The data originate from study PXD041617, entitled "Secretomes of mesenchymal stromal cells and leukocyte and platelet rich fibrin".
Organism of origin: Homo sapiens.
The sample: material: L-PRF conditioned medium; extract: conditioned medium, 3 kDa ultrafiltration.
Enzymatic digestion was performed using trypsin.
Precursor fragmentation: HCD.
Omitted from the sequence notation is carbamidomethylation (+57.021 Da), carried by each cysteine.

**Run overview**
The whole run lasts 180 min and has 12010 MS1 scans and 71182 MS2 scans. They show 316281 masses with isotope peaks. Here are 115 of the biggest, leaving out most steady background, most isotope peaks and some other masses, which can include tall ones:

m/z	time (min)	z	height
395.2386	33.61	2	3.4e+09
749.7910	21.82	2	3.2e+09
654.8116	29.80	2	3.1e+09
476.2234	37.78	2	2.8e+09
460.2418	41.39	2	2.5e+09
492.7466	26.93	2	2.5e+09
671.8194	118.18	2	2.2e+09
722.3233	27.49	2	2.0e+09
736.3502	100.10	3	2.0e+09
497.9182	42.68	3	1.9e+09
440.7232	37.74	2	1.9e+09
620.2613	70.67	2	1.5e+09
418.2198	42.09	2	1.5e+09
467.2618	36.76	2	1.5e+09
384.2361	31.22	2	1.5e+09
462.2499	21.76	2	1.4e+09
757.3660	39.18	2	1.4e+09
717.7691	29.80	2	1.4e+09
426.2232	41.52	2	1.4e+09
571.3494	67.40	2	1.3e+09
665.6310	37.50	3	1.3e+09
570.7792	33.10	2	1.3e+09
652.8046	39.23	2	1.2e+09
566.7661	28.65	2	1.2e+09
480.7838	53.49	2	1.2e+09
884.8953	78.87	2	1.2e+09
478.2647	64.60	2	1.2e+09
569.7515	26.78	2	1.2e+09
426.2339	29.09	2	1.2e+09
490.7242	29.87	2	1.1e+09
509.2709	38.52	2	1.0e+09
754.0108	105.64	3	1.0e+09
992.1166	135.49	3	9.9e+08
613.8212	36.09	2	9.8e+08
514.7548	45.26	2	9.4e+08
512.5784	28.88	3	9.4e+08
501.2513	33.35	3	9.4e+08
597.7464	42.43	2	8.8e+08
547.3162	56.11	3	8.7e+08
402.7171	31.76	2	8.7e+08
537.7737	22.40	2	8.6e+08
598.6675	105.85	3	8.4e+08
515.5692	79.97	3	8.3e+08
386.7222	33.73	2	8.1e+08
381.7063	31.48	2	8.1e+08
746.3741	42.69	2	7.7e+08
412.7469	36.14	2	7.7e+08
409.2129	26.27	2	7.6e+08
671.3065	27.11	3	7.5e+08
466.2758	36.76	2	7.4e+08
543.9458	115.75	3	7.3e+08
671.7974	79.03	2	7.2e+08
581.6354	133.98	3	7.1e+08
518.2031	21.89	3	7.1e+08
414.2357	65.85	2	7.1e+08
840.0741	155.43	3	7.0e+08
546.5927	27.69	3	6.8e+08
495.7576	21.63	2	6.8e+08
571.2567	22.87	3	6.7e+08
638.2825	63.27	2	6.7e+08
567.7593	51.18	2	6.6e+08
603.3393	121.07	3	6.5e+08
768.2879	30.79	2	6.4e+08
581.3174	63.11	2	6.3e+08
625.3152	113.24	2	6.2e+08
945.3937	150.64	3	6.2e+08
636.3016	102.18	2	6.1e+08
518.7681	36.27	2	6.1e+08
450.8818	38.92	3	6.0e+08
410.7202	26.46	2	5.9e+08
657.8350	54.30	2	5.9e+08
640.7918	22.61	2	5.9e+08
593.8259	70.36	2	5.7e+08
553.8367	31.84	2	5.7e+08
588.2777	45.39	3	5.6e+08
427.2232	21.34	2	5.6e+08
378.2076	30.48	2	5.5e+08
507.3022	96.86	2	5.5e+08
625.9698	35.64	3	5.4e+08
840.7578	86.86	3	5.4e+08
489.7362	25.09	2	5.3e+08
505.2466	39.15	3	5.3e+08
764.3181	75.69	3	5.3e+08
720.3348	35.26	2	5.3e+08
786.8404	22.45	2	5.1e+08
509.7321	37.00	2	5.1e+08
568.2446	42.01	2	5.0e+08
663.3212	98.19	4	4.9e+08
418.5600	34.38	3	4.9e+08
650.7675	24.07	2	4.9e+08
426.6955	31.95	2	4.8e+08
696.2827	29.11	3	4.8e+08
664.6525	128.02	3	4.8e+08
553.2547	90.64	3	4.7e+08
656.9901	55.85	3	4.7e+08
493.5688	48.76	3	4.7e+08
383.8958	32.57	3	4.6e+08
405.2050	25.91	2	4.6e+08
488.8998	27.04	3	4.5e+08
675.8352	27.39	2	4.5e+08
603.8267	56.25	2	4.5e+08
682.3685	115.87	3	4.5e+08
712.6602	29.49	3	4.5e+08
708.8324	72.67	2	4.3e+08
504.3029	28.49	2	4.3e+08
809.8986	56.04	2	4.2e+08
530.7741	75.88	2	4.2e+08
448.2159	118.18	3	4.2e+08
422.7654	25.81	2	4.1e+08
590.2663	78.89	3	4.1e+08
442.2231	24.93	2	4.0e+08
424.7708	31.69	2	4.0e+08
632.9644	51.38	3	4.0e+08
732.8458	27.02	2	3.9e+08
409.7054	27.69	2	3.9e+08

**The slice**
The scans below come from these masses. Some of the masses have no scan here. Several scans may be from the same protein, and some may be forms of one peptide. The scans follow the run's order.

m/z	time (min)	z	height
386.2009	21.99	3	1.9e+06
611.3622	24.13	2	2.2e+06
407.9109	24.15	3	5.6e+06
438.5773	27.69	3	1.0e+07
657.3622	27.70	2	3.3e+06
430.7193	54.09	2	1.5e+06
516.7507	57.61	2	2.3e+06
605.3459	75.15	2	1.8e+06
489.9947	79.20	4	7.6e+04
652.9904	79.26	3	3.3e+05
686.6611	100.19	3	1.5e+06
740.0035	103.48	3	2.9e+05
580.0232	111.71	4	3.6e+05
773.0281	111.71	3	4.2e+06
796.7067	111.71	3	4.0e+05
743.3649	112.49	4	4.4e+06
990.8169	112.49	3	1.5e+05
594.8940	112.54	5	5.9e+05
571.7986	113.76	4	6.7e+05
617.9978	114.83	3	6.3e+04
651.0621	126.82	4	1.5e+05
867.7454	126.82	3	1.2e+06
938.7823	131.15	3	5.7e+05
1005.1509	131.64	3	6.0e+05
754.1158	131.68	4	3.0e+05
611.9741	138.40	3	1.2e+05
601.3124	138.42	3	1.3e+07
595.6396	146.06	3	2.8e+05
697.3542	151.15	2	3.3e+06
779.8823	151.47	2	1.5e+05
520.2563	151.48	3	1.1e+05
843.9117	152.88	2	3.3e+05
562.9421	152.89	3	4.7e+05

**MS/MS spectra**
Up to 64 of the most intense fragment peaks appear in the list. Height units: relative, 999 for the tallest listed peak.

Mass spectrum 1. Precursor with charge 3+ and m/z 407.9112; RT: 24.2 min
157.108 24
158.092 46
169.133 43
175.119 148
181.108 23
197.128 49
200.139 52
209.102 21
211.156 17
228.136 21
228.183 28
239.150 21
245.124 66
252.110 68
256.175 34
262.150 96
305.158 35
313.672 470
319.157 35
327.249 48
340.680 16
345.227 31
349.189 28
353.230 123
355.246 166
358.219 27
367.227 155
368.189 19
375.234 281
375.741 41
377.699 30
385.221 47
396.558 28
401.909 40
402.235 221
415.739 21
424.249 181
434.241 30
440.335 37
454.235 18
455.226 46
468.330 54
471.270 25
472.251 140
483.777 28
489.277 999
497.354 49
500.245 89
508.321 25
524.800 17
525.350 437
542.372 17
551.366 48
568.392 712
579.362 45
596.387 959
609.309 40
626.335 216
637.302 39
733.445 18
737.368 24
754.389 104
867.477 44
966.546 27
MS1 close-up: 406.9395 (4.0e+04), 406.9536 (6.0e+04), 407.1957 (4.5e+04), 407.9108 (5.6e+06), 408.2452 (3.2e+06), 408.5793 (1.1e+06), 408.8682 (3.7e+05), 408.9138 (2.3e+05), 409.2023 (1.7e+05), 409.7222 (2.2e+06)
Peak labels: y(1) +R (175.119) | y(2) +S (262.150) | y(3) +L (375.234) | y(4) +N (489.277) | y(5) +H (626.335) | y(5)^2+ (313.672) | y(6)^2+ +A (349.189) | y(7) +G (754.389) | y(7)^2+ (377.699) | y(8) +L (867.477) | y(8)^2+ (434.241) | y(9) +V (966.546) | y(9)^2+ (483.777) | b(2) +RV (256.175) | b(3) +V (355.246) | b(4) +L (468.330) | b(5) +G (525.350) | b(6) +A (596.387) | b(7) +H (733.445) | b(7)^2+ (367.227) | b(8)^2+ +N (424.249) | y(1)-H2O (157.108) | y(1)-NH3 (158.092) | y(2)-NH3 (245.124) | y(4)-H2O (471.270) | y(4)-NH3 (472.251) | y(5)-NH3 (609.309) | y(5)-NH3^2+ (305.158) | y(6)-NH3^2+ (340.680) | y(7)-NH3 (737.368) | y(10)-NH3^2+ (524.800) | b(2)-NH3 (239.150) | b(5)-NH3 (508.321) | b(6)-NH3 (579.362) | b(7)-H2O^2+ (358.219) | b(8)-NH3^2+ (415.739) | a(2) (228.183) | a(3) (327.249) | a(4) (440.335) | a(5) (497.354) | a(6) (568.392) | p-H2O^3+ (401.909) | p-NH3^3+ (402.235) | int AH-CO (181.108) | int NL-CO (200.139) | int AH (209.102) | int NL (228.136) | int HN (252.110)
First choice: RVVLGAHNLSR
Certainty: high, 99%
Other candidates: nothing close

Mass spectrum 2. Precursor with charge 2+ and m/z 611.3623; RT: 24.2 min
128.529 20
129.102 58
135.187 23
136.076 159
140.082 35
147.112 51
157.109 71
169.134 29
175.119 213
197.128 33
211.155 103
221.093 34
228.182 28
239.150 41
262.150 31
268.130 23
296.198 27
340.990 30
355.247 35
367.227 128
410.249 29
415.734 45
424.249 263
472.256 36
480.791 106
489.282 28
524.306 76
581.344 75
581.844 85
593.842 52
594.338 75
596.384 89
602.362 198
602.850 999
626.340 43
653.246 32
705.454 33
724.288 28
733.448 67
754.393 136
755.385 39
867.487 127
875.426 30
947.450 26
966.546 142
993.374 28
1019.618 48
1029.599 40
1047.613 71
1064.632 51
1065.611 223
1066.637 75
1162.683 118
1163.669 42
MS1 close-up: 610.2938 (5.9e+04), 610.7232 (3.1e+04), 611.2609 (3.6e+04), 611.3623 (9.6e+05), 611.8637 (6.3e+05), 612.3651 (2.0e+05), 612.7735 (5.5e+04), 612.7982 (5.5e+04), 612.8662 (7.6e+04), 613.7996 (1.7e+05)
The same neutral mass as scan 1, at another charge and at about the same time. Shared peaks include scan 1's b(8)^2+, y(1), y(2), y(4), y(5), y(7), y(8) and y(9).
Peak labels: y(1) +R (175.119) | y(2) +S (262.150) | y(4) +NL (489.282) | y(5) +H (626.340) | y(7) +GA (754.393) | y(8) +L (867.487) | y(9) +V (966.546) | y(10) +V (1065.611) | b(3) +RVV (355.247) | b(6) +LGA (596.384) | b(7) +H (733.448) | b(7)^2+ (367.227) | b(8)^2+ +N (424.249) | b(9)^2+ +L (480.791) | b(10) +S (1047.613) | b(10)^2+ (524.306) | y(1)-H2O (157.109) | y(4)-NH3 (472.256) | b(2)-NH3 (239.150) | b(8)-NH3^2+ (415.734) | b(10)-H2O (1029.599) | a(2) (228.182) | a(7) (705.454) | a(10) (1019.618) | p-H2O^2+ (602.362) | p-NH3^2+ (602.850)
First choice: RVVLGAHNLSR
Certainty: high, 99%
Other candidates: nothing close

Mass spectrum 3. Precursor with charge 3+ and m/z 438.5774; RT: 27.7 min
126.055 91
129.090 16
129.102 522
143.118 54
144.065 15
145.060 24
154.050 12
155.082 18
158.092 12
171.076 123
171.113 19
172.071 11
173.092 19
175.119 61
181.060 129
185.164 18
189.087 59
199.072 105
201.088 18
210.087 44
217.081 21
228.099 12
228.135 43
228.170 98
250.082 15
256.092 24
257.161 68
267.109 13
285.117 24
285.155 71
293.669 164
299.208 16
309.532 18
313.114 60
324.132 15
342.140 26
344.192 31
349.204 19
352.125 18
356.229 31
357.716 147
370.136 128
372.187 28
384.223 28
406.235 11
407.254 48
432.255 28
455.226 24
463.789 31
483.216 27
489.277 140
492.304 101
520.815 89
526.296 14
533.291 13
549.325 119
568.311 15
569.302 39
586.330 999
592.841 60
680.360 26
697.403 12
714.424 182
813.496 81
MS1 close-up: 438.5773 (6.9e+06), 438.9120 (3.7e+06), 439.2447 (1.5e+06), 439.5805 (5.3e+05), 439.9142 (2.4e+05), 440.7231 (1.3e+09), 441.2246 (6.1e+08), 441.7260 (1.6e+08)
Peak labels: y(1) +R (175.119) | y(4) +GSL (432.255) | y(5) +G (489.277) | y(6) +P (586.330) | y(6)^2+ (293.669) | y(7) +K (714.424) | y(7)^2+ (357.716) | y(8) +V (813.496) | y(8)^2+ (407.254) | y(9)^2+ +L (463.789) | y(10)^2+ +G (492.304) | y(11)^2+ +G (520.815) | y(12)^2+ +G (549.325) | y(13)^2+ +S (592.841) | b(2) +ES (217.081) | y(1)-NH3 (158.092) | y(6)-H2O (568.311) | y(6)-NH3 (569.302) | y(6)-NH3^2+ (285.155) | y(7)-NH3 (697.403) | y(7)-NH3^2+ (349.204) | b(2)-H2O (199.072) | b(3)-H2O (256.092) | b(4)-H2O (313.114) | b(5)-H2O (370.136) | b(6)-H2O (483.216) | a(2) (189.087) | int GL-CO (143.118) | int SG (145.060) | int PG (155.082) | int GL (171.113) | int GGG (172.071) | int GGL (228.135) | int VK (228.170)
First choice: ESGGGLVKPGGSLR
Certainty: high, 99%
Other candidates: nothing close

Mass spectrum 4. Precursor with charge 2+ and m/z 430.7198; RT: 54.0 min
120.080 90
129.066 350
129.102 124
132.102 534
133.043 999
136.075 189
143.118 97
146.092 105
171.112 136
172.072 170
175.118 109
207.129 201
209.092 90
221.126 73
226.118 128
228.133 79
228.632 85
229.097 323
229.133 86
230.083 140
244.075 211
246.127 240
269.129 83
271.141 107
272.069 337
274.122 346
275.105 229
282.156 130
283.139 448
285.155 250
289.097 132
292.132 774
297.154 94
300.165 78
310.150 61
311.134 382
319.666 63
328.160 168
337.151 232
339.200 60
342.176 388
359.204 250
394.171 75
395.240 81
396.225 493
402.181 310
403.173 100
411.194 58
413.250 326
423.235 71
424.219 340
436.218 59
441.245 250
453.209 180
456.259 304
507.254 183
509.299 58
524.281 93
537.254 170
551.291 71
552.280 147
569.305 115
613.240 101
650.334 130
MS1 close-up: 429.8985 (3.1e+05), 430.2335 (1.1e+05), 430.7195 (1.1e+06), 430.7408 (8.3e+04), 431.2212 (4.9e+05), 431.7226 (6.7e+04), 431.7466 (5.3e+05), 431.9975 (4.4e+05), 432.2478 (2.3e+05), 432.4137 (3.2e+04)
Peak labels: y(1) +L (132.102) | y(2) +C (292.132) | b(2) +LG (171.112) | b(3) +N (285.155) | b(4) +G (342.176) | b(5) +V (441.245) | b(6) +Q (569.305) | y(2)-H2O (274.122) | y(3)-H2O (402.181) | b(5)-H2O (423.235) | b(5)-NH3 (424.219) | b(6)-H2O (551.291) | b(6)-NH3 (552.280) | a(2) (143.118) | a(5) (413.250) | int NGV (271.141) | int GNGV (328.160) | imm(C(cam)) (133.043)
First choice: LGNGVQCL
Certainty: high, 99%
Other candidates: nothing close

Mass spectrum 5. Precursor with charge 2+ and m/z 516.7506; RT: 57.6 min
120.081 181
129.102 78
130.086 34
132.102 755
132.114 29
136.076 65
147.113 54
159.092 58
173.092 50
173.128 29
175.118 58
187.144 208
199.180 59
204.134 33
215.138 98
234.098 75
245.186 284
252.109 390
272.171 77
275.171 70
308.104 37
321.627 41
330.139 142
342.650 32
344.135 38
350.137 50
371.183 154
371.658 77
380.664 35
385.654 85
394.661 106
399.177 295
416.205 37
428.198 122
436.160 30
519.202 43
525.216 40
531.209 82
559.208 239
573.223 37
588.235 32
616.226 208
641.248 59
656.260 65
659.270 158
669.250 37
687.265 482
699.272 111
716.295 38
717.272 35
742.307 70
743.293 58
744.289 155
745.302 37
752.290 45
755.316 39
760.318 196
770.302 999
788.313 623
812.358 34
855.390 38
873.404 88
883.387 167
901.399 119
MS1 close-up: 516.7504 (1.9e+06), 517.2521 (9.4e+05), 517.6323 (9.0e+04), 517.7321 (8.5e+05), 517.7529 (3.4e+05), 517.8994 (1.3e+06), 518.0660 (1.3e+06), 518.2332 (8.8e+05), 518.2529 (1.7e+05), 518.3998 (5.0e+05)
Peak labels: y(1) +I (132.102) | y(2) +L (245.186) | b(3) +GGH (252.109) | b(4) +F (399.177) | b(5) +C (559.208) | b(6) +G (616.226) | b(7) +A (687.265) | b(7)^2+ (344.135) | b(8) +T (788.313) | b(8)^2+ (394.661) | b(9) +L (901.399) | b(3)-H2O (234.098) | b(7)-H2O (669.250) | b(8)-H2O (770.302) | b(8)-H2O^2+ (385.654) | b(9)-H2O (883.387) | a(4) (371.183) | a(5) (531.209) | a(6) (588.235) | a(7) (659.270) | a(8) (760.318) | a(9) (873.404) | int AT (173.092) | int TL-CO (187.144) | int TL (215.138) | int FC (308.104) | imm(F) (120.081)
First choice: GGHFCGATLI
Certainty: high, 99%
Other candidates: nothing close

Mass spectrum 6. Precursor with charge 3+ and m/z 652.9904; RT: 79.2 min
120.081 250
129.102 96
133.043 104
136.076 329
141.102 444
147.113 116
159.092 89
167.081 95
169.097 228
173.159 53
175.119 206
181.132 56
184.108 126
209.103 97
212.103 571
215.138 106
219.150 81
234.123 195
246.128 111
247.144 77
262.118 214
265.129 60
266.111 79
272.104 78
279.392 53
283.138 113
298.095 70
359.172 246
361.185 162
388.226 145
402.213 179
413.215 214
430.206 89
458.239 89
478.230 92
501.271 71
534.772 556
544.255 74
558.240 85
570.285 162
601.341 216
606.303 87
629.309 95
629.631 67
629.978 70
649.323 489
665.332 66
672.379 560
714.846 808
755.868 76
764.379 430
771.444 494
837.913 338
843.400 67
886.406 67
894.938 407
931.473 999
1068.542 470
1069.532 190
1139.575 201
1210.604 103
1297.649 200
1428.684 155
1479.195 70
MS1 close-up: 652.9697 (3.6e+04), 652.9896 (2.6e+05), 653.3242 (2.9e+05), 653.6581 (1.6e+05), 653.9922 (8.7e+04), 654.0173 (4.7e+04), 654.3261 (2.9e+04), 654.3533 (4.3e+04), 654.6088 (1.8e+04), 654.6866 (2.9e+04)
Peak labels: y(1) +R (175.119) | y(3) +NV (388.226) | y(5) +NV (601.341) | y(6) +A (672.379) | y(7) +V (771.444) | y(8) +C (931.473) | y(9) +H (1068.542) | y(9)^2+ (534.772) | y(10) +A (1139.575) | y(10)^2+ (570.285) | y(11) +A (1210.604) | y(12) +S (1297.649) | y(12)^2+ (649.323) | y(13) +M (1428.684) | y(13)^2+ (714.846) | y(14)^2+ +V (764.379) | y(15)^2+ +F (837.913) | y(16)^2+ +N (894.938) | y(17)^3+ +P (629.309) | b(2) +AP (169.097) | b(3) +N (283.138) | b(4) +F (430.206) | y(14)-NH3^2+ (755.868) | y(16)-NH3^2+ (886.406) | b(3)-H2O (265.129) | b(3)-NH3 (266.111) | a(2) (141.102) | a(4) (402.213) | int PN-CO (184.108) | int AH (209.103) | int PN (212.103) | int FV-CO (219.150) | int NF-CO (234.123) | int FV (247.144) | int NF (262.118) | int HC (298.095) | int PNF (359.172) | int NFV (361.185) | int PNFV (458.239) | imm(F) (120.081) | imm(C(cam)) (133.043)
First choice: APNFVMSAAHCVANVNVR
Certainty: high, 99%
Other candidates: nothing close

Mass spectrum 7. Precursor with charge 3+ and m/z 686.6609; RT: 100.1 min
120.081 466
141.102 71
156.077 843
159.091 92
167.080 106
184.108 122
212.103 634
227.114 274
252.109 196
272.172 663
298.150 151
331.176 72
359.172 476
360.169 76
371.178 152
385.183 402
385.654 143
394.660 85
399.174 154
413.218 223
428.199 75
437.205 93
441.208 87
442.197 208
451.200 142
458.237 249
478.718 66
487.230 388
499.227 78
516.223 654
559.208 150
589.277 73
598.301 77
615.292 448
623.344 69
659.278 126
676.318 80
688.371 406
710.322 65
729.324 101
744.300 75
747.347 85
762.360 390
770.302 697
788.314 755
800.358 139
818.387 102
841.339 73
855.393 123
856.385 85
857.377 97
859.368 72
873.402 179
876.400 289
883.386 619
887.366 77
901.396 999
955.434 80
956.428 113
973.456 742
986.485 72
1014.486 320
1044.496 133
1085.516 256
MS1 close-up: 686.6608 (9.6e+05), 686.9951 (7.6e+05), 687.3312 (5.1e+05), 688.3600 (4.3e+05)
Compared with scan 5, the neutral mass is about 1025.47 Da heavier. The peaks in common include scan 5's b(3), b(4), b(5), b(8), b(8)^2+ and b(9).
Peak labels: y(1) +H (156.077) | y(2) +A (227.114) | y(3) +A (298.150) | y(4) +S (385.183) | y(5) +M (516.223) | y(6) +V (615.292) | y(7) +F (762.360) | y(8) +N (876.400) | y(9) +P (973.456) | y(9)^2+ (487.230) | y(10) +A (1044.496) | b(3) +GGH (252.109) | b(4) +F (399.174) | b(5) +C (559.208) | b(8) +GAT (788.314) | b(8)^2+ (394.660) | b(9) +L (901.396) | b(9)^2+ (451.200) | b(10) +I (1014.486) | b(11) +A (1085.516) | y(8)-NH3 (859.368) | y(9)-NH3 (956.428) | y(9)-NH3^2+ (478.718) | b(8)-H2O (770.302) | b(8)-H2O^2+ (385.654) | b(9)-H2O (883.386) | b(9)-H2O^2+ (442.197) | a(9) (873.402) | a(10) (986.485) | int PN-CO (184.108) | int PN (212.103) | int PNF (359.172) | int PNFV (458.237) | int PNFVM (589.277) | imm(F) (120.081)
First choice: GGHFCGATLIAPNFVMSAAH
Certainty: high, 99%
Other candidates: nothing close

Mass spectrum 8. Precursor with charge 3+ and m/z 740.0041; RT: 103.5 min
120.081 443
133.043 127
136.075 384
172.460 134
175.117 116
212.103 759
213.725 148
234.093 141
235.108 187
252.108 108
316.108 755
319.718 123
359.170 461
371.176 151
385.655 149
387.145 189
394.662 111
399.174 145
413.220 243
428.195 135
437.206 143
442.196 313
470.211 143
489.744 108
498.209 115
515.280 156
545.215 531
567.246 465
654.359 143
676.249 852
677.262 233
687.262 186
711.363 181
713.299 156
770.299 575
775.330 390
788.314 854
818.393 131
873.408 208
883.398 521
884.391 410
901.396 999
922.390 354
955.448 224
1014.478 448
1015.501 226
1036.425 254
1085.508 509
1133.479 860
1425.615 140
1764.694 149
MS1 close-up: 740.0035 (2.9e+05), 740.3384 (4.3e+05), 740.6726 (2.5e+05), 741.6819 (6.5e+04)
Against scan 7, this peptide measures about 160.03 Da heavier. Recurring here: scan 7's b(3), b(4), b(8), b(8)^2+, b(9), b(10) and b(11). Shifted by that mass: scan 7's y(1) to 316.108 (y(2) here), y(2) to 387.145 (y(3) here), y(4) to 545.215 (y(5) here), y(5) to 676.249 (y(6) here), y(6) to 775.330 (y(7) here).
Peak labels: y(2) +HC (316.108) | y(3) +A (387.145) | y(5) +SA (545.215) | y(6) +M (676.249) | y(7) +V (775.330) | y(8) +F (922.390) | y(9) +N (1036.425) | y(10) +P (1133.479) | y(10)^2+ (567.246) | b(3) +GGH (252.108) | b(4) +F (399.174) | b(7) +CGA (687.262) | b(8) +T (788.314) | b(8)^2+ (394.662) | b(9) +L (901.396) | b(10) +I (1014.478) | b(11) +A (1085.508) | b(8)-H2O (770.299) | b(8)-H2O^2+ (385.655) | b(9)-H2O (883.398) | b(9)-H2O^2+ (442.196) | int PN (212.103) | int PNF (359.170) | imm(F) (120.081) | imm(C(cam)) (133.043)
First choice: GGHFCGATLIAPNFVMSAAHC
Certainty: high, 99%
Other candidates: nothing close

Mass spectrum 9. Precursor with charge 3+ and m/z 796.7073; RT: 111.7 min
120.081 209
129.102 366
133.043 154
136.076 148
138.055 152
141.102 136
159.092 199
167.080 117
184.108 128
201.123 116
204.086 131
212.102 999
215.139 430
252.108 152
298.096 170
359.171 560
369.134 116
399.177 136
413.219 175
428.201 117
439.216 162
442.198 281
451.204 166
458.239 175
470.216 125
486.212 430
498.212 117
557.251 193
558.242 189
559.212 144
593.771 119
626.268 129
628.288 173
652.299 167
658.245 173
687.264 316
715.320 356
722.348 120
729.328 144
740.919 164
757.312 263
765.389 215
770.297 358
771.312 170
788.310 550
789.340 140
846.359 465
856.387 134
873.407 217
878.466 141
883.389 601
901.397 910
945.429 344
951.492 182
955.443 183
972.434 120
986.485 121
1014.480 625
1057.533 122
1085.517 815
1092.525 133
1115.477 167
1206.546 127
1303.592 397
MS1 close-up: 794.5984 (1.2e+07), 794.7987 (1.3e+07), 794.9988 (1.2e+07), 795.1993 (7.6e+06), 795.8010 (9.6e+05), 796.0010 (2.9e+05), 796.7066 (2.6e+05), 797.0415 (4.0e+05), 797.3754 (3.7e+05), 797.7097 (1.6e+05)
Relative to scan 8, this peptide measures about 170.11 Da heavier. Recurring here: that scan's b(3), b(4), b(7), b(8), b(9), b(10) and b(11). Moved by the same mass: that scan's y(2) to 486.212 (y(4) here), y(3) to 557.251 (y(5) here), y(5) to 715.320 (y(7) here), y(6) to 846.359 (y(8) here), y(7) to 945.429 (y(9) here).
Peak labels: y(4) (486.212) | y(5) +A (557.251) | y(6) +A (628.288) | y(7) +S (715.320) | y(8) +M (846.359) | y(9) +V (945.429) | y(11) +NF (1206.546) | y(12) +P (1303.592) | y(12)^2+ (652.299) | b(3) +GGH (252.108) | b(4) +F (399.177) | b(5) +C (559.212) | b(7) +GA (687.264) | b(8) +T (788.310) | b(9) +L (901.397) | b(9)^2+ (451.204) | b(10) +I (1014.480) | b(11) +A (1085.517) | b(14)^2+ +PNF (722.348) | b(8)-H2O (770.297) | b(9)-H2O (883.389) | b(9)-H2O^2+ (442.198) | a(9) (873.407) | a(10) (986.485) | int PN-CO (184.108) | int PN (212.102) | int TL (215.139) | int HC (298.096) | int PNF (359.171) | int AHC (369.134) | int PNFV (458.239) | imm(F) (120.081) | imm(C(cam)) (133.043)
First choice: GGHFCGATLIAPNFVMSAAHCVA
Certainty: high, 99%
Other candidates: nothing close

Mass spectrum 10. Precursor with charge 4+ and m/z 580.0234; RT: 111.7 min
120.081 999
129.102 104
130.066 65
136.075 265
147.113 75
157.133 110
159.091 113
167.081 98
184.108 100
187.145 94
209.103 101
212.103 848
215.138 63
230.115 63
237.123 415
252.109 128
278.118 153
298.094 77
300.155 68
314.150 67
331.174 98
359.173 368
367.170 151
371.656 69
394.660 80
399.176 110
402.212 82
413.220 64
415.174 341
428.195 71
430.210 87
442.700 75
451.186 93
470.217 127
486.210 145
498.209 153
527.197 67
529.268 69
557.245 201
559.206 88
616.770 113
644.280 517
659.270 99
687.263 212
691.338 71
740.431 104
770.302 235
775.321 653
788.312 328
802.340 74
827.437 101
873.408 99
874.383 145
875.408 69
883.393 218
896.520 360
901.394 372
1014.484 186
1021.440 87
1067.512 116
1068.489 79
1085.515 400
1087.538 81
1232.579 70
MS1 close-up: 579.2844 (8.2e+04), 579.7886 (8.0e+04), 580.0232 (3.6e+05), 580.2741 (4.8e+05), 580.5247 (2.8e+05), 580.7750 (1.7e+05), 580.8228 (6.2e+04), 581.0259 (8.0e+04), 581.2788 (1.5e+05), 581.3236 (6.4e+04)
Compared with scan 9, this peptide measures about 71.04 Da lighter. The two peak together, so the shorter may have broken off the longer in the ion source. The peaks in common include that scan's b(3), b(4), b(5), b(7), b(8), b(9), b(10) and b(11). Shifted by that mass: scan 9's y(4) to 415.174 (y(3) here), y(5) to 486.210 (y(4) here), y(6) to 557.245 (y(5) here), y(7) to 644.280 (y(6) here), y(8) to 775.321 (y(7) here).
Peak labels: y(2) +CV (278.118) | y(3) +H (415.174) | y(4) +A (486.210) | y(5) +A (557.245) | y(6) +S (644.280) | y(7) +M (775.321) | y(8) +V (874.383) | b(3) +GGH (252.109) | b(4) +F (399.176) | b(5) +C (559.206) | b(7) +GA (687.263) | b(8) +T (788.312) | b(8)^2+ (394.660) | b(9) +L (901.394) | b(10) +I (1014.484) | b(11) +A (1085.515) | b(8)-H2O (770.302) | b(9)-H2O (883.393) | b(11)-H2O (1067.512) | a(7) (659.270) | int PN-CO (184.108) | int TL-CO (187.145) | int AH (209.103) | int PN (212.103) | int TL (215.138) | int GAT (230.115) | int HC (298.094) | int PNF (359.173) | int SAAH (367.170) | int APNF (430.210) | imm(F) (120.081)
First choice: GGHFCGATLIAPNFVMSAAHCV
Certainty: high, 99%
Other candidates: nothing close

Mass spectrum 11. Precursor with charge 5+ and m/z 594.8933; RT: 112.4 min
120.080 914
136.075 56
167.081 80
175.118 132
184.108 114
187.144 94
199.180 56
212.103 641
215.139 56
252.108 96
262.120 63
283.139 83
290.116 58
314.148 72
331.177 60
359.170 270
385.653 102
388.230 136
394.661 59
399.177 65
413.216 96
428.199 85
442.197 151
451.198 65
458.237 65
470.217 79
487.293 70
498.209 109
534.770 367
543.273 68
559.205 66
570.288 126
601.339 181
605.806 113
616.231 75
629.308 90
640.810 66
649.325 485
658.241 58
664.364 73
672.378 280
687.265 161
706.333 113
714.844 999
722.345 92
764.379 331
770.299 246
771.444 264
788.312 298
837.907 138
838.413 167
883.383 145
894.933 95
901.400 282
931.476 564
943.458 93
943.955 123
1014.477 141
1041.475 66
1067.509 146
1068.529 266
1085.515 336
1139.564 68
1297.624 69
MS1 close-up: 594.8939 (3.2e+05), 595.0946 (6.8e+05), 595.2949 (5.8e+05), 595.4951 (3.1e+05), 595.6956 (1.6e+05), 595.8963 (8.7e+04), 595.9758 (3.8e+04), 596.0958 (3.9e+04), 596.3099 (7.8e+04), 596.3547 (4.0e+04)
Against scan 9, the neutral mass is about 582.33 Da heavier. The peaks in common include that scan's b(5), b(7), b(8), b(9), b(9)^2+, b(10), b(11) and b(14)^2+. Shifted by that mass, divided by the ion's charge: that scan's y(4) to 1068.529 (y(9) here), y(5) to 1139.564 (y(10) here), y(7) to 1297.624 (y(12) here), y(12)^2+ to 943.458 (y(17)^2+ here).
Peak labels: y(1) +R (175.118) | y(3) +NV (388.230) | y(4) +V (487.293) | y(5) +N (601.339) | y(6) +A (672.378) | y(7) +V (771.444) | y(8) +C (931.476) | y(9) +H (1068.529) | y(9)^2+ (534.770) | y(10) +A (1139.564) | y(10)^2+ (570.288) | y(11)^2+ +A (605.806) | y(12) +S (1297.624) | y(12)^2+ (649.325) | y(13)^2+ +M (714.844) | y(14)^2+ +V (764.379) | y(15)^2+ +F (837.907) | y(16)^2+ +N (894.933) | y(17)^2+ +P (943.458) | y(17)^3+ (629.308) | b(3) +GGH (252.108) | b(4) +F (399.177) | b(5) +C (559.205) | b(6) +G (616.231) | b(7) +A (687.265) | b(8) +T (788.312) | b(8)^2+ (394.661) | b(9) +L (901.400) | b(9)^2+ (451.198) | b(10) +I (1014.477) | b(11) +A (1085.515) | b(14)^2+ +PNF (722.345) | y(12)-NH3^2+ (640.810) | y(13)-NH3^2+ (706.333) | b(8)-H2O (770.299) | b(8)-H2O^2+ (385.653) | b(9)-H2O (883.383) | b(9)-H2O^2+ (442.197) | b(11)-H2O (1067.509) | int PN-CO (184.108) | int TL-CO (187.144) | int PN (212.103) | int TL (215.139) | int NF (262.120) | int APN (283.139) | int MSA (290.116) | int PNF (359.170) | int PNFV (458.237) | imm(F) (120.080) | y(15)^2+ isotope (838.413) | y(17)^2+ isotope (943.955)
First choice: GGHFCGATLIAPNFVMSAAHCVANVNVR
Certainty: high, 99%
Other candidates: nothing close

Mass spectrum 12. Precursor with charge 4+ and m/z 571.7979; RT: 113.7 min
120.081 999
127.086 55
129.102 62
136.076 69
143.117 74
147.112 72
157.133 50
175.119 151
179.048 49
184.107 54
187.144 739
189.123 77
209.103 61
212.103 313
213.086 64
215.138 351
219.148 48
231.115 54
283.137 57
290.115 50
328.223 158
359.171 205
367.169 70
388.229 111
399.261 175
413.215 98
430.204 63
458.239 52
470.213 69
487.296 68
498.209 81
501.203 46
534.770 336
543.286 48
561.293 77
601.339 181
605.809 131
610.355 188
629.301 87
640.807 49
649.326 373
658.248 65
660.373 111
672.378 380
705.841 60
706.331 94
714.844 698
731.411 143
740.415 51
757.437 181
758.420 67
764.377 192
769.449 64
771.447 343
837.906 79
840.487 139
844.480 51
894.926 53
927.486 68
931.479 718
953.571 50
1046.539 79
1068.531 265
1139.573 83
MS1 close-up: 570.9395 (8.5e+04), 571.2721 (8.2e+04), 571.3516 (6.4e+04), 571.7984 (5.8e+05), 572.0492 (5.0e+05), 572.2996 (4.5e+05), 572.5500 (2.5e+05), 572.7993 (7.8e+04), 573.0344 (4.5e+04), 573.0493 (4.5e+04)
Relative to scan 6, the neutral mass is about 327.21 Da heavier. Recurring here: scan 6's y(9)^2+, y(10), y(12)^2+, y(13)^2+, y(14)^2+, y(15)^2+, y(16)^2+ and y(17)^3+. Shifted by that mass: that scan's b(3) to 610.355 (b(6) here).
Peak labels: y(1) +R (175.119) | y(3) +NV (388.229) | y(4) +V (487.296) | y(5) +N (601.339) | y(6) +A (672.378) | y(7) +V (771.447) | y(8) +C (931.479) | y(9) +H (1068.531) | y(9)^2+ (534.770) | y(10) +A (1139.573) | y(11)^2+ +A (605.809) | y(12)^2+ +S (649.326) | y(13)^2+ +M (714.844) | y(14)^2+ +V (764.377) | y(15)^2+ +F (837.906) | y(16)^2+ +N (894.926) | y(17)^3+ +P (629.301) | b(2) +TL (215.138) | b(3) +I (328.223) | b(4) +A (399.261) | b(6) +PN (610.355) | y(12)-NH3^2+ (640.807) | y(13)-H2O^2+ (705.841) | y(13)-NH3^2+ (706.331) | b(20)-H2O^2+ (1046.539) | a(2) (187.144) | int PN-CO (184.107) | int AH (209.103) | int PN (212.103) | int VM (231.115) | int APN (283.137) | int MSA (290.115) | int PNF (359.171) | int SAAH (367.169) | int APNF (430.204) | int PNFV (458.239) | imm(F) (120.081)
First choice: TLIAPNFVMSAAHCVANVNVR
Certainty: high, 99%
Other candidates: nothing close

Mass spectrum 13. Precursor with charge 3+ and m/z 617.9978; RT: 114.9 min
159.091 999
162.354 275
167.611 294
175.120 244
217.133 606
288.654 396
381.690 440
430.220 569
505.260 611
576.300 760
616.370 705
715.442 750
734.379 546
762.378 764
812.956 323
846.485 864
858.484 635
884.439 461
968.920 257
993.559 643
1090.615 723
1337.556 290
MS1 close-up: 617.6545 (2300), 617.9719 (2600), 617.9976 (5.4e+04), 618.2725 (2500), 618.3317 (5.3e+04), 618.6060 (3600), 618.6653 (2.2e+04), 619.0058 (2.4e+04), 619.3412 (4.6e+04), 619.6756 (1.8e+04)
Peak labels: y(1) +R (175.120) | y(5) (616.370) | y(6) +V (715.442) | y(7) +M (846.485) | y(8) +F (993.559) | y(9) +P (1090.615) | b(4) (505.260) | b(5) +A (576.300) | b(5)^2+ (288.654) | b(6) +W (762.378) | b(6)^2+ (381.690) | b(7)^2+ +P (430.220) | y(12)-NH3^2+ (734.379) | imm(W) (159.091)
First choice: (carb)-ARPHAWPFMVSLQLR
Certainty: fairly high, 90%
Other candidates: nothing close

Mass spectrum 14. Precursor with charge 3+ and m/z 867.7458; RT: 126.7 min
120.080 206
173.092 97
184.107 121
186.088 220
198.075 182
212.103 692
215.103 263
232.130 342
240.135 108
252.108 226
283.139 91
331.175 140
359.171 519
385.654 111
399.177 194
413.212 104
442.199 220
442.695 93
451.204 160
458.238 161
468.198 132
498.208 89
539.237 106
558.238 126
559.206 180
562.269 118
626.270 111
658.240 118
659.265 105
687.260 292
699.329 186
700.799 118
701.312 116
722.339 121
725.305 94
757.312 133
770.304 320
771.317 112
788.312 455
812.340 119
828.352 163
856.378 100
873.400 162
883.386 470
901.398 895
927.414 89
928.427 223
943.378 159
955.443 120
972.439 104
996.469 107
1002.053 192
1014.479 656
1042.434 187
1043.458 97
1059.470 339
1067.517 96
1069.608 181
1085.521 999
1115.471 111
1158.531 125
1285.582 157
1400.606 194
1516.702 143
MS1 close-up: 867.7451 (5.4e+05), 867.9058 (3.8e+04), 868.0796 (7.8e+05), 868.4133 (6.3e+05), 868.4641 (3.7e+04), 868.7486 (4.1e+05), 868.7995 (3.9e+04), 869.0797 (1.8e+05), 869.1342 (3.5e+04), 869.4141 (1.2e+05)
Against scan 9, the neutral mass is about 213.12 Da heavier. Shared peaks include scan 9's b(5), b(7), b(8), b(9), b(9)^2+, b(10), b(11) and b(14)^2+. Moved by the same mass: scan 9's y(4) to 699.329 (y(6) here), y(7) to 928.427 (y(9) here), y(8) to 1059.470 (y(10) here), y(9) to 1158.531 (y(11) here), y(12) to 1516.702 (y(14) here).
Peak labels: y(2) +NV (232.130) | y(5) +CVA (562.269) | y(6) +H (699.329) | y(9) +SAA (928.427) | y(10) +M (1059.470) | y(11) +V (1158.531) | y(14) +PNF (1516.702) | b(3) +GGH (252.108) | b(4) +F (399.177) | b(5) +C (559.206) | b(7) +GA (687.260) | b(8) +T (788.312) | b(9) +L (901.398) | b(9)^2+ (451.204) | b(10) +I (1014.479) | b(11) +A (1085.521) | b(14)^2+ +PNF (722.339) | y(2)-NH3 (215.103) | y(10)-NH3 (1042.434) | y(13)-H2O^2+ (701.312) | b(8)-H2O (770.304) | b(8)-H2O^2+ (385.654) | b(9)-H2O (883.386) | b(9)-H2O^2+ (442.199) | b(10)-H2O (996.469) | b(11)-H2O (1067.517) | a(9) (873.400) | int AT (173.092) | int PN-CO (184.107) | int AN (186.088) | int PN (212.103) | int APN (283.139) | int PNF (359.171) | int PNFV (458.238) | int AHCV (468.198) | imm(F) (120.080)
First choice: GGHFCGATLIAPNFVMSAAHCVANV
Certainty: high, 99%
Other candidates: nothing close

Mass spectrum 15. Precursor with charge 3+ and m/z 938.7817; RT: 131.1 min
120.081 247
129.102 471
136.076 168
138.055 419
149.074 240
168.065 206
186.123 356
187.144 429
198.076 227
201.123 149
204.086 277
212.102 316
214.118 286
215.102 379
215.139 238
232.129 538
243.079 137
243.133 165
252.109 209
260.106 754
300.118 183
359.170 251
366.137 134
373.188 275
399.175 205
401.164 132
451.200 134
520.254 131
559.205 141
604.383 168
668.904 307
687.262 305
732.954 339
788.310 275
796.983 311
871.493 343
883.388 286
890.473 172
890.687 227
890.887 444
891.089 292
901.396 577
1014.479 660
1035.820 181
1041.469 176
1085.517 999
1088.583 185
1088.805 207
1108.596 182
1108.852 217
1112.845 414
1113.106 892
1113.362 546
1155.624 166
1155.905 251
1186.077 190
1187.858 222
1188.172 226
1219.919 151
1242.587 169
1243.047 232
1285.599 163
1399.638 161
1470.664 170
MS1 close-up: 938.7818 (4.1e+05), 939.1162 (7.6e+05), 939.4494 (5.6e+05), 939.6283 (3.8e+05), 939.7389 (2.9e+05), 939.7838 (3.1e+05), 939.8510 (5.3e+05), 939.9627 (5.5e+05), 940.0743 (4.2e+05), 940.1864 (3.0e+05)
Relative to scan 11, this peptide measures about 156.11 Da lighter. The peaks in common include that scan's b(4), b(5), b(7), b(8), b(9), b(9)^2+, b(10) and b(11). Moved by the same mass: that scan's y(3) to 232.129 (y(2) here).
Peak labels: y(2) +NV (232.129) | b(3) +GGH (252.109) | b(4) +F (399.175) | b(5) +C (559.205) | b(7) +GA (687.262) | b(8) +T (788.310) | b(9) +L (901.396) | b(9)^2+ (451.200) | b(10) +I (1014.479) | b(11) +A (1085.517) | y(2)-H2O (214.118) | y(2)-NH3 (215.102) | b(9)-H2O (883.388) | int PNF (359.170) | imm(F) (120.081)
First choice: GGHFCGATLIAPNFVMSAAHCVANVNV
Certainty: fairly high, 90%
Other candidates: nothing close

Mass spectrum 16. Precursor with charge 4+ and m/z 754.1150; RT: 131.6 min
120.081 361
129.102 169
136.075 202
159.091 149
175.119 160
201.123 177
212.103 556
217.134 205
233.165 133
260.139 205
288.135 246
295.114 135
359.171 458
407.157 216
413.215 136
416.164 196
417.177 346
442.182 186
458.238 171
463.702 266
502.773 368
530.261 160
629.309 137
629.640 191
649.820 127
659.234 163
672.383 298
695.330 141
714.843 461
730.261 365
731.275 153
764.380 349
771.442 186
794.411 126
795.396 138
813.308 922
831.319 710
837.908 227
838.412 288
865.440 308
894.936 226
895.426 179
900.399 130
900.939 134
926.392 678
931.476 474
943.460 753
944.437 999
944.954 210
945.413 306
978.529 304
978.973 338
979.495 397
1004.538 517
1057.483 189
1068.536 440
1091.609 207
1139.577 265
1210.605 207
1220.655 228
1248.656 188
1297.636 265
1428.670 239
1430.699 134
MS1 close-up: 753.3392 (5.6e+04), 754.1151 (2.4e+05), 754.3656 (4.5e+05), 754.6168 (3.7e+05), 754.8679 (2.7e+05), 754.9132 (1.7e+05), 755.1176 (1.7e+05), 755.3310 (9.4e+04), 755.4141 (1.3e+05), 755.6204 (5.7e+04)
Relative to scan 11, the neutral mass is about 43.00 Da heavier. Recurring here: scan 11's y(10), y(12), y(13)^2+, y(14)^2+, y(15)^2+, y(16)^2+, y(17)^2+ and y(17)^3+. Shifted by that mass: scan 11's b(3) to 295.114, b(4) to 442.182, b(6) to 659.234, b(7) to 730.261, b(8) to 831.319.
Peak labels: y(1) +R (175.119) | y(6) (672.383) | y(7) +V (771.442) | y(8) +C (931.476) | y(9) +H (1068.536) | y(10) +A (1139.577) | y(11) +A (1210.605) | y(12) +S (1297.636) | y(13) +M (1428.670) | y(13)^2+ (714.843) | y(14)^2+ +V (764.380) | y(15)^2+ +F (837.908) | y(16)^2+ +N (894.936) | y(17)^2+ +P (943.460) | y(17)^3+ (629.309) | y(18)^2+ +A (978.973) | b(3) +(carb)-GGH (295.114) | b(4) +F (442.182) | b(6) +CG (659.234) | b(7) +A (730.261) | b(8) +T (831.319) | b(8)^2+ (416.164) | b(10) +LI (1057.483) | b(8)-H2O (813.308) | b(8)-H2O^2+ (407.157) | b(9)-H2O (926.392) | b(9)-H2O^2+ (463.702) | int PN (212.103) | int PNF (359.171) | int PNFV (458.238) | imm(F) (120.081) | y(17)^3+ isotope (629.640) | y(15)^2+ isotope (838.412)
First choice: (carb)-GGHFCGATLIAPNFVMSAAHCVANVNVR
Certainty: fairly high, 85%
Other candidates: nothing close

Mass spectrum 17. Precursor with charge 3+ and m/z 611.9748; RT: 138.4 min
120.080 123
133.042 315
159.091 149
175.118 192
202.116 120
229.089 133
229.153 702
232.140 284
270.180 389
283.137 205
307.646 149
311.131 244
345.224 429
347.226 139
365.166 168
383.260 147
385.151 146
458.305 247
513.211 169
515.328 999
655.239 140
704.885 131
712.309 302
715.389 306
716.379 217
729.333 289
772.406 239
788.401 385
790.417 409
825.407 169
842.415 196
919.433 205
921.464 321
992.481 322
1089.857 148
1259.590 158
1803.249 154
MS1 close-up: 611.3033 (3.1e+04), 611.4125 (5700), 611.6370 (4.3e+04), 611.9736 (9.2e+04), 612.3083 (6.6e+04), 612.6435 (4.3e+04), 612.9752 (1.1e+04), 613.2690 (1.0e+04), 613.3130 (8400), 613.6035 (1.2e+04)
Peak labels: y(1) +R (175.118) | y(2) +G (232.140) | y(3) +L (345.224) | y(4) +L (458.305) | y(5) +G (515.328) | y(7) +GW(diox) (790.417) | y(8) +M (921.464) | b(7) (729.333) | b(8) +L (842.415) | b(7)-NH3 (712.309) | imm(C(cam)) (133.042) | imm(W) (159.091)
First choice: LGNGVQCLAMGW(diox)GLLGR
Certainty: fairly high, 90%
Other candidates: nothing close

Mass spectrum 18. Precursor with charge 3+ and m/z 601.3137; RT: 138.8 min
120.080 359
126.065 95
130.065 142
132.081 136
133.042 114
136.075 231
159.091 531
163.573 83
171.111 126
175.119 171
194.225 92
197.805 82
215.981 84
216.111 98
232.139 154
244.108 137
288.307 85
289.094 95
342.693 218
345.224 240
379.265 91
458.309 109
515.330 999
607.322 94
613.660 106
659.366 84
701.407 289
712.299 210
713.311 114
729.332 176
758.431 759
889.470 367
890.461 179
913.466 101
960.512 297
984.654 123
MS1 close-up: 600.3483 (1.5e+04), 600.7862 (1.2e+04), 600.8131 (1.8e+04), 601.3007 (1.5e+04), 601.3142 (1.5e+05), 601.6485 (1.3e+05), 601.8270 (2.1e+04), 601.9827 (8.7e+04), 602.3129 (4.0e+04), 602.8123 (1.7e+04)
Compared with scan 17, this peptide measures about 31.98 Da lighter. Shared peaks include that scan's b(7), y(1), y(2), y(3), y(4) and y(5). Shifted by that mass: scan 17's y(7) to 758.431, y(8) to 889.470.
Peak labels: y(1) +R (175.119) | y(2) +G (232.139) | y(3) +L (345.224) | y(4) +L (458.309) | y(5) +G (515.330) | y(6) +W (701.407) | y(7) +G (758.431) | y(8) +M (889.470) | y(9) +A (960.512) | b(2) +LG (171.111) | b(7) (729.332) | b(9) +LA (913.466) | y(6)-NH3^2+ (342.693) | b(7)-NH3 (712.299) | int GW-CO (216.111) | int GW (244.108) | int QC (289.094) | imm(C(cam)) (133.042) | imm(W) (159.091)
First choice: LGNGVQCLAMGWGLLGR
Certainty: high, 99%
Other candidates: nothing close

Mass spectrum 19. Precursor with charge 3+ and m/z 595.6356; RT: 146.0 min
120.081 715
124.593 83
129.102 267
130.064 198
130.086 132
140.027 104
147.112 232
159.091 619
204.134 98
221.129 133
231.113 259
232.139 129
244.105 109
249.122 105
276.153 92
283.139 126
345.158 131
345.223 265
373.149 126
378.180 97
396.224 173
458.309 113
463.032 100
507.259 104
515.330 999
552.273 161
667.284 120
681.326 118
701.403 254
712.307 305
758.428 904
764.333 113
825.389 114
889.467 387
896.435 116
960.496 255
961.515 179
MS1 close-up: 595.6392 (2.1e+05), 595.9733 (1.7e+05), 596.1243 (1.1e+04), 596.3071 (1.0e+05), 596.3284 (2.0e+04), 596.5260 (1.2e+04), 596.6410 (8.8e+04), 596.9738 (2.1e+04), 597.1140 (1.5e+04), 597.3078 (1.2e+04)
Peak labels: y(2) +GR (232.139) | y(3) +L (345.223) | y(4) +L (458.309) | y(5) +G (515.330) | y(6) +W (701.403) | y(7) +G (758.428) | y(8) +M (889.467) | y(9) +A (960.496) | b(6) (552.273) | b(7) +C (712.307) | b(8) +L (825.389) | b(9) +A (896.435) | int GW (244.105) | int CLA (345.158) | imm(W) (159.091)
First choice: LGN(-nh3)GVQCLAMGWGLLGR
Certainty: low, 45%
Other candidates: LGNGVQ(-nh3)CLAMGWGLLGR - very low, 25%
The site of the modification is ambiguous.

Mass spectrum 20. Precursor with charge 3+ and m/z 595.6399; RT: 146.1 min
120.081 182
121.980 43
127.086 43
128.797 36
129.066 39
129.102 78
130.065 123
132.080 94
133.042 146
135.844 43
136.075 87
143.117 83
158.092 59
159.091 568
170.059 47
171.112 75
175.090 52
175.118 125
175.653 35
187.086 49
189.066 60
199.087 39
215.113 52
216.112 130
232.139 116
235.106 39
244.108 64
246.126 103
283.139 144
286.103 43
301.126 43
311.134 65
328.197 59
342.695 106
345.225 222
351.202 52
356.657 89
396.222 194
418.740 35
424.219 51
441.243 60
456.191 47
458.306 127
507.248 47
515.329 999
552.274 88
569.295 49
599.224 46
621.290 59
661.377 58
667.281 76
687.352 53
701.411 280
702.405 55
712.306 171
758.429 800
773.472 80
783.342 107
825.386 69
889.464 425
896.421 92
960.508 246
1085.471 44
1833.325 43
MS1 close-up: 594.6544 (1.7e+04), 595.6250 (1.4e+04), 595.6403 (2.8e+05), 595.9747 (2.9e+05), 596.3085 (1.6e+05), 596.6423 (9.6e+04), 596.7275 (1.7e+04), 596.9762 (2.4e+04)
Peak labels: y(1) +R (175.118) | y(2) +G (232.139) | y(3) +L (345.225) | y(4) +L (458.306) | y(5) +G (515.329) | y(6) +W (701.411) | y(6)^2+ (351.202) | y(7) +G (758.429) | y(8) +M (889.464) | y(9) +A (960.508) | b(2) +LG (171.112) | b(5) +NGV (441.243) | b(6) +Q(-nh3) (552.274) | b(7) +C (712.306) | b(8) +L (825.386) | b(9) +A (896.421) | y(1)-NH3 (158.092) | y(2)-NH3 (215.113) | y(3)-NH3 (328.197) | y(6)-NH3^2+ (342.695) | b(5)-NH3 (424.219) | a(2) (143.117) | int GW-CO (216.112) | int GW (244.108) | int GWG (301.126) | int Q(-nh3)CLA (456.191) | imm(C(cam)) (133.042) | imm(W) (159.091)
First choice: LGNGVQ(-nh3)CLAMGWGLLGR
Certainty: very low, 25%
Other candidates: LGN(-nh3)GVQCLAMGWGLLGR - very low, 10%
The site of the modification is ambiguous.

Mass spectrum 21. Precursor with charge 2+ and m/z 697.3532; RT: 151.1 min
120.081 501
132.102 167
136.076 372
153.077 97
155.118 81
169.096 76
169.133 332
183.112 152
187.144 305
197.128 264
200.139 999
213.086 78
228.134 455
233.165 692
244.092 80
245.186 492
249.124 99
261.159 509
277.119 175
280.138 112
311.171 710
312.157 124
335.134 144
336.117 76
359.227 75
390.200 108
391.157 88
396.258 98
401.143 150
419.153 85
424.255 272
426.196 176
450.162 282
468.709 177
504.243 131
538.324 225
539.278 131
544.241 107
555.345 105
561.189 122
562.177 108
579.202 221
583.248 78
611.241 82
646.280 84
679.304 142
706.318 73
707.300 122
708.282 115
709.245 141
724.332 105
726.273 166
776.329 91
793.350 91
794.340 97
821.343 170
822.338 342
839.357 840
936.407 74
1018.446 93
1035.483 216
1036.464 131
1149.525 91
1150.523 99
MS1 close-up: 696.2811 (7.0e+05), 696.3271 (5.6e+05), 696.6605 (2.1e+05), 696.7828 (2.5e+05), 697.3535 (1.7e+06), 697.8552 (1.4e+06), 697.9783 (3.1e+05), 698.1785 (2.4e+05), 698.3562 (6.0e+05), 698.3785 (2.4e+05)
Peak labels: y(1) +L (132.102) | y(2) +L (245.186) | y(3) +N (359.227) | y(5) +PV (555.345) | b(2) +IF (261.159) | b(3) +E (390.200) | b(4) +N (504.243) | b(6) +GY (724.332) | b(7) +D (839.357) | b(8) +P (936.407) | b(9) +V (1035.483) | b(10) +N (1149.525) | y(5)-NH3 (538.324) | b(5)-NH3 (544.241) | b(6)-H2O (706.318) | b(6)-NH3 (707.300) | b(7)-H2O (821.343) | b(7)-NH3 (822.338) | b(9)-NH3 (1018.446) | a(2) (233.165) | int PV-CO (169.133) | int PV (197.128) | int NL-CO (200.139) | int DP (213.086) | int NL (228.134) | int EN (244.092) | int FE-CO (249.124) | int FE (277.119) | int PVN (311.171) | int DPV (312.157) | int NGY (335.134) | int GYD (336.117) | int PVNL (424.255) | int DPVN (426.196) | int NGYD (450.162) | imm(F) (120.081) | imm(Y) (136.076) | b(10) isotope (1150.523)
First choice: IFENGYDPVNLL
Certainty: high, 99%
Other candidates: nothing close

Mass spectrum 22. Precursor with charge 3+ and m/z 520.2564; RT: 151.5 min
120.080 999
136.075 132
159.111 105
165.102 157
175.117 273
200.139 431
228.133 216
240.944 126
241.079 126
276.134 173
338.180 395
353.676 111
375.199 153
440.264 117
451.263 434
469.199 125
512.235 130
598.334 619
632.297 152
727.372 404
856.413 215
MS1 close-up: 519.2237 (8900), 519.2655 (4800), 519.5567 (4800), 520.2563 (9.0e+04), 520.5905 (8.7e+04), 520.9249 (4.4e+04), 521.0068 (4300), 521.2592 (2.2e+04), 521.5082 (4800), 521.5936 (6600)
Peak labels: y(1) +R (175.117) | y(2) +Y (338.180) | y(3) +L (451.263) | y(4) +F (598.334) | y(5) +E (727.372) | y(6) +E (856.413) | b(2) +NL (228.133) | b(3) +F (375.199) | b(5) +QE (632.297) | a(2) (200.139) | int FQ (276.134) | imm(F) (120.080) | imm(Y) (136.075)
First choice: NLFQEAEEFLYR
Certainty: high, 99%
Other candidates: nothing close

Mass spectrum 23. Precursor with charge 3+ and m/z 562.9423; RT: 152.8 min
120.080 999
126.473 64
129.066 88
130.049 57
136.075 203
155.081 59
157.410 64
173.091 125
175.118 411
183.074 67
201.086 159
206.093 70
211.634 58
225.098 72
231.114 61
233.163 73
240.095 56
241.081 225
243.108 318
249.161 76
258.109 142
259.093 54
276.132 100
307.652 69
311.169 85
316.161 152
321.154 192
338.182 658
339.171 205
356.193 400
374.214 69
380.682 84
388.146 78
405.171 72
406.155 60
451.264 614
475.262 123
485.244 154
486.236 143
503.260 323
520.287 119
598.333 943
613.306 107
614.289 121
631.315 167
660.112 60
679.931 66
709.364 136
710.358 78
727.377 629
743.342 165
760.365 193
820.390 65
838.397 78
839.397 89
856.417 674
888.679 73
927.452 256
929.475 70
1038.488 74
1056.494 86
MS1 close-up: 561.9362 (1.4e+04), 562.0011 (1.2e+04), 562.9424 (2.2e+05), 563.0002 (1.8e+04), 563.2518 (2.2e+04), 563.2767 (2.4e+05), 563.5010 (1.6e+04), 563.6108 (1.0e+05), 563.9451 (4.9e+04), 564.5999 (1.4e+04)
Compared with scan 22, this peptide measures about 128.06 Da heavier. Recurring here: scan 22's y(1), y(2), y(3), y(4), y(5) and y(6). Moved by the same mass: that scan's b(2) to 356.193 (b(3) here), b(3) to 503.260 (b(4) here), b(5) to 760.365 (b(6) here).
Peak labels: y(1) +R (175.118) | y(2) +Y (338.182) | y(3) +L (451.264) | y(4) +F (598.333) | y(5) +E (727.377) | y(6) +E (856.417) | y(7) +A (927.452) | y(8) +E (1056.494) | b(2) +QN (243.108) | b(3) +L (356.193) | b(4) +F (503.260) | b(5) +Q (631.315) | b(6) +E (760.365) | y(2)-NH3 (321.154) | y(5)-H2O (709.364) | y(5)-NH3 (710.358) | y(6)-H2O (838.397) | y(6)-NH3 (839.397) | y(8)-H2O (1038.488) | b(2)-H2O (225.098) | b(4)-H2O (485.244) | b(4)-NH3 (486.236) | b(5)-H2O (613.306) | b(5)-NH3 (614.289) | b(6)-NH3 (743.342) | a(4) (475.262) | int EA-CO (173.091) | int EA-H2O (183.074) | int EA (201.086) | int QE-H2O (240.095) | int EE-H2O (241.081) | int QE (258.109) | int EE (259.093) | int FQ (276.132) | imm(F) (120.080) | imm(Y) (136.075)
First choice: QNLFQEAEEFLYR
Certainty: high, 99%
Other candidates: nothing close

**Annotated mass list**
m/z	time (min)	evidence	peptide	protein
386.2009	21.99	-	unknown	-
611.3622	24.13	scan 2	RVVLGAHNLSR	ELANE
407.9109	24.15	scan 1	RVVLGAHNLSR	ELANE
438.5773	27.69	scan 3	ESGGGLVKPGGSLR	IGHV3-15 (or a close relative)
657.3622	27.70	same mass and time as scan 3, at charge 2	ESGGGLVKPGGSLR	IGHV3-15 (or a close relative)
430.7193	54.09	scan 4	LGNGVQCL	ELANE
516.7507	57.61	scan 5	GGHFCGATLI	ELANE
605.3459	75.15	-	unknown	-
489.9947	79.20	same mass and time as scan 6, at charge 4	APNFVMSAAHCVANVNVR	ELANE
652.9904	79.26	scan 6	APNFVMSAAHCVANVNVR	ELANE
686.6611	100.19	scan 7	GGHFCGATLIAPNFVMSAAH	ELANE
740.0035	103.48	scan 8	GGHFCGATLIAPNFVMSAAHC	ELANE
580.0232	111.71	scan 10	GGHFCGATLIAPNFVMSAAHCV	ELANE
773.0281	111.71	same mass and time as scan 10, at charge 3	GGHFCGATLIAPNFVMSAAHCV	ELANE
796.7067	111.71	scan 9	GGHFCGATLIAPNFVMSAAHCVA	ELANE
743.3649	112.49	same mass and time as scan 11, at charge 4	GGHFCGATLIAPNFVMSAAHCVANVNVR	ELANE
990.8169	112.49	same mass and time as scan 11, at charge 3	GGHFCGATLIAPNFVMSAAHCVANVNVR	ELANE
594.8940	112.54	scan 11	GGHFCGATLIAPNFVMSAAHCVANVNVR	ELANE
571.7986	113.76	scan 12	TLIAPNFVMSAAHCVANVNVR	ELANE
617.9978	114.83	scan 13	(carb)-ARPHAWPFMVSLQLR	ELANE
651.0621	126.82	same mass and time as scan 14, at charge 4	GGHFCGATLIAPNFVMSAAHCVANV	ELANE
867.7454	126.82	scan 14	GGHFCGATLIAPNFVMSAAHCVANV	ELANE
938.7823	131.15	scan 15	GGHFCGATLIAPNFVMSAAHCVANVNV	ELANE
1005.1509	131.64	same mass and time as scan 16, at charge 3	(carb)-GGHFCGATLIAPNFVMSAAHCVANVNVR	ELANE
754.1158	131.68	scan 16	(carb)-GGHFCGATLIAPNFVMSAAHCVANVNVR	ELANE
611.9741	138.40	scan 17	LGNGVQCLAMGW(diox)GLLGR	ELANE
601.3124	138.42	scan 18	LGNGVQCLAMGWGLLGR	ELANE
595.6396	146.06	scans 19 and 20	LGN(-nh3)GVQCLAMGWGLLGR (only a guess)	ELANE, if the peptide is right
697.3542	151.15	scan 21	IFENGYDPVNLL	ELANE
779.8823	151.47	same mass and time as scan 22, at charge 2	NLFQEAEEFLYR	PSME2
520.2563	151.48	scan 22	NLFQEAEEFLYR	PSME2
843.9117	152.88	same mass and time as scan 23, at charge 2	QNLFQEAEEFLYR	PSME2
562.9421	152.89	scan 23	QNLFQEAEEFLYR	PSME2

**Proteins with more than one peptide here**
- Scans 1, 2, 4, 5, 6, 7, 8, 9, 10, 11, 12, 13, 14, 15, 16, 17, 18 and 21: 15 peptides of Neutrophil elastase (ELANE, P08246). These scans cover residues 36-78, 81-91, 104-115 and 145-161 of its 267 residues. Scans 19 and 20 may belong here too.
- Scans 22 and 23: 2 peptides of Proteasome activator complex subunit 2 (PSME2, Q9UL46). These scans cover residues 22-34 of its 239 residues.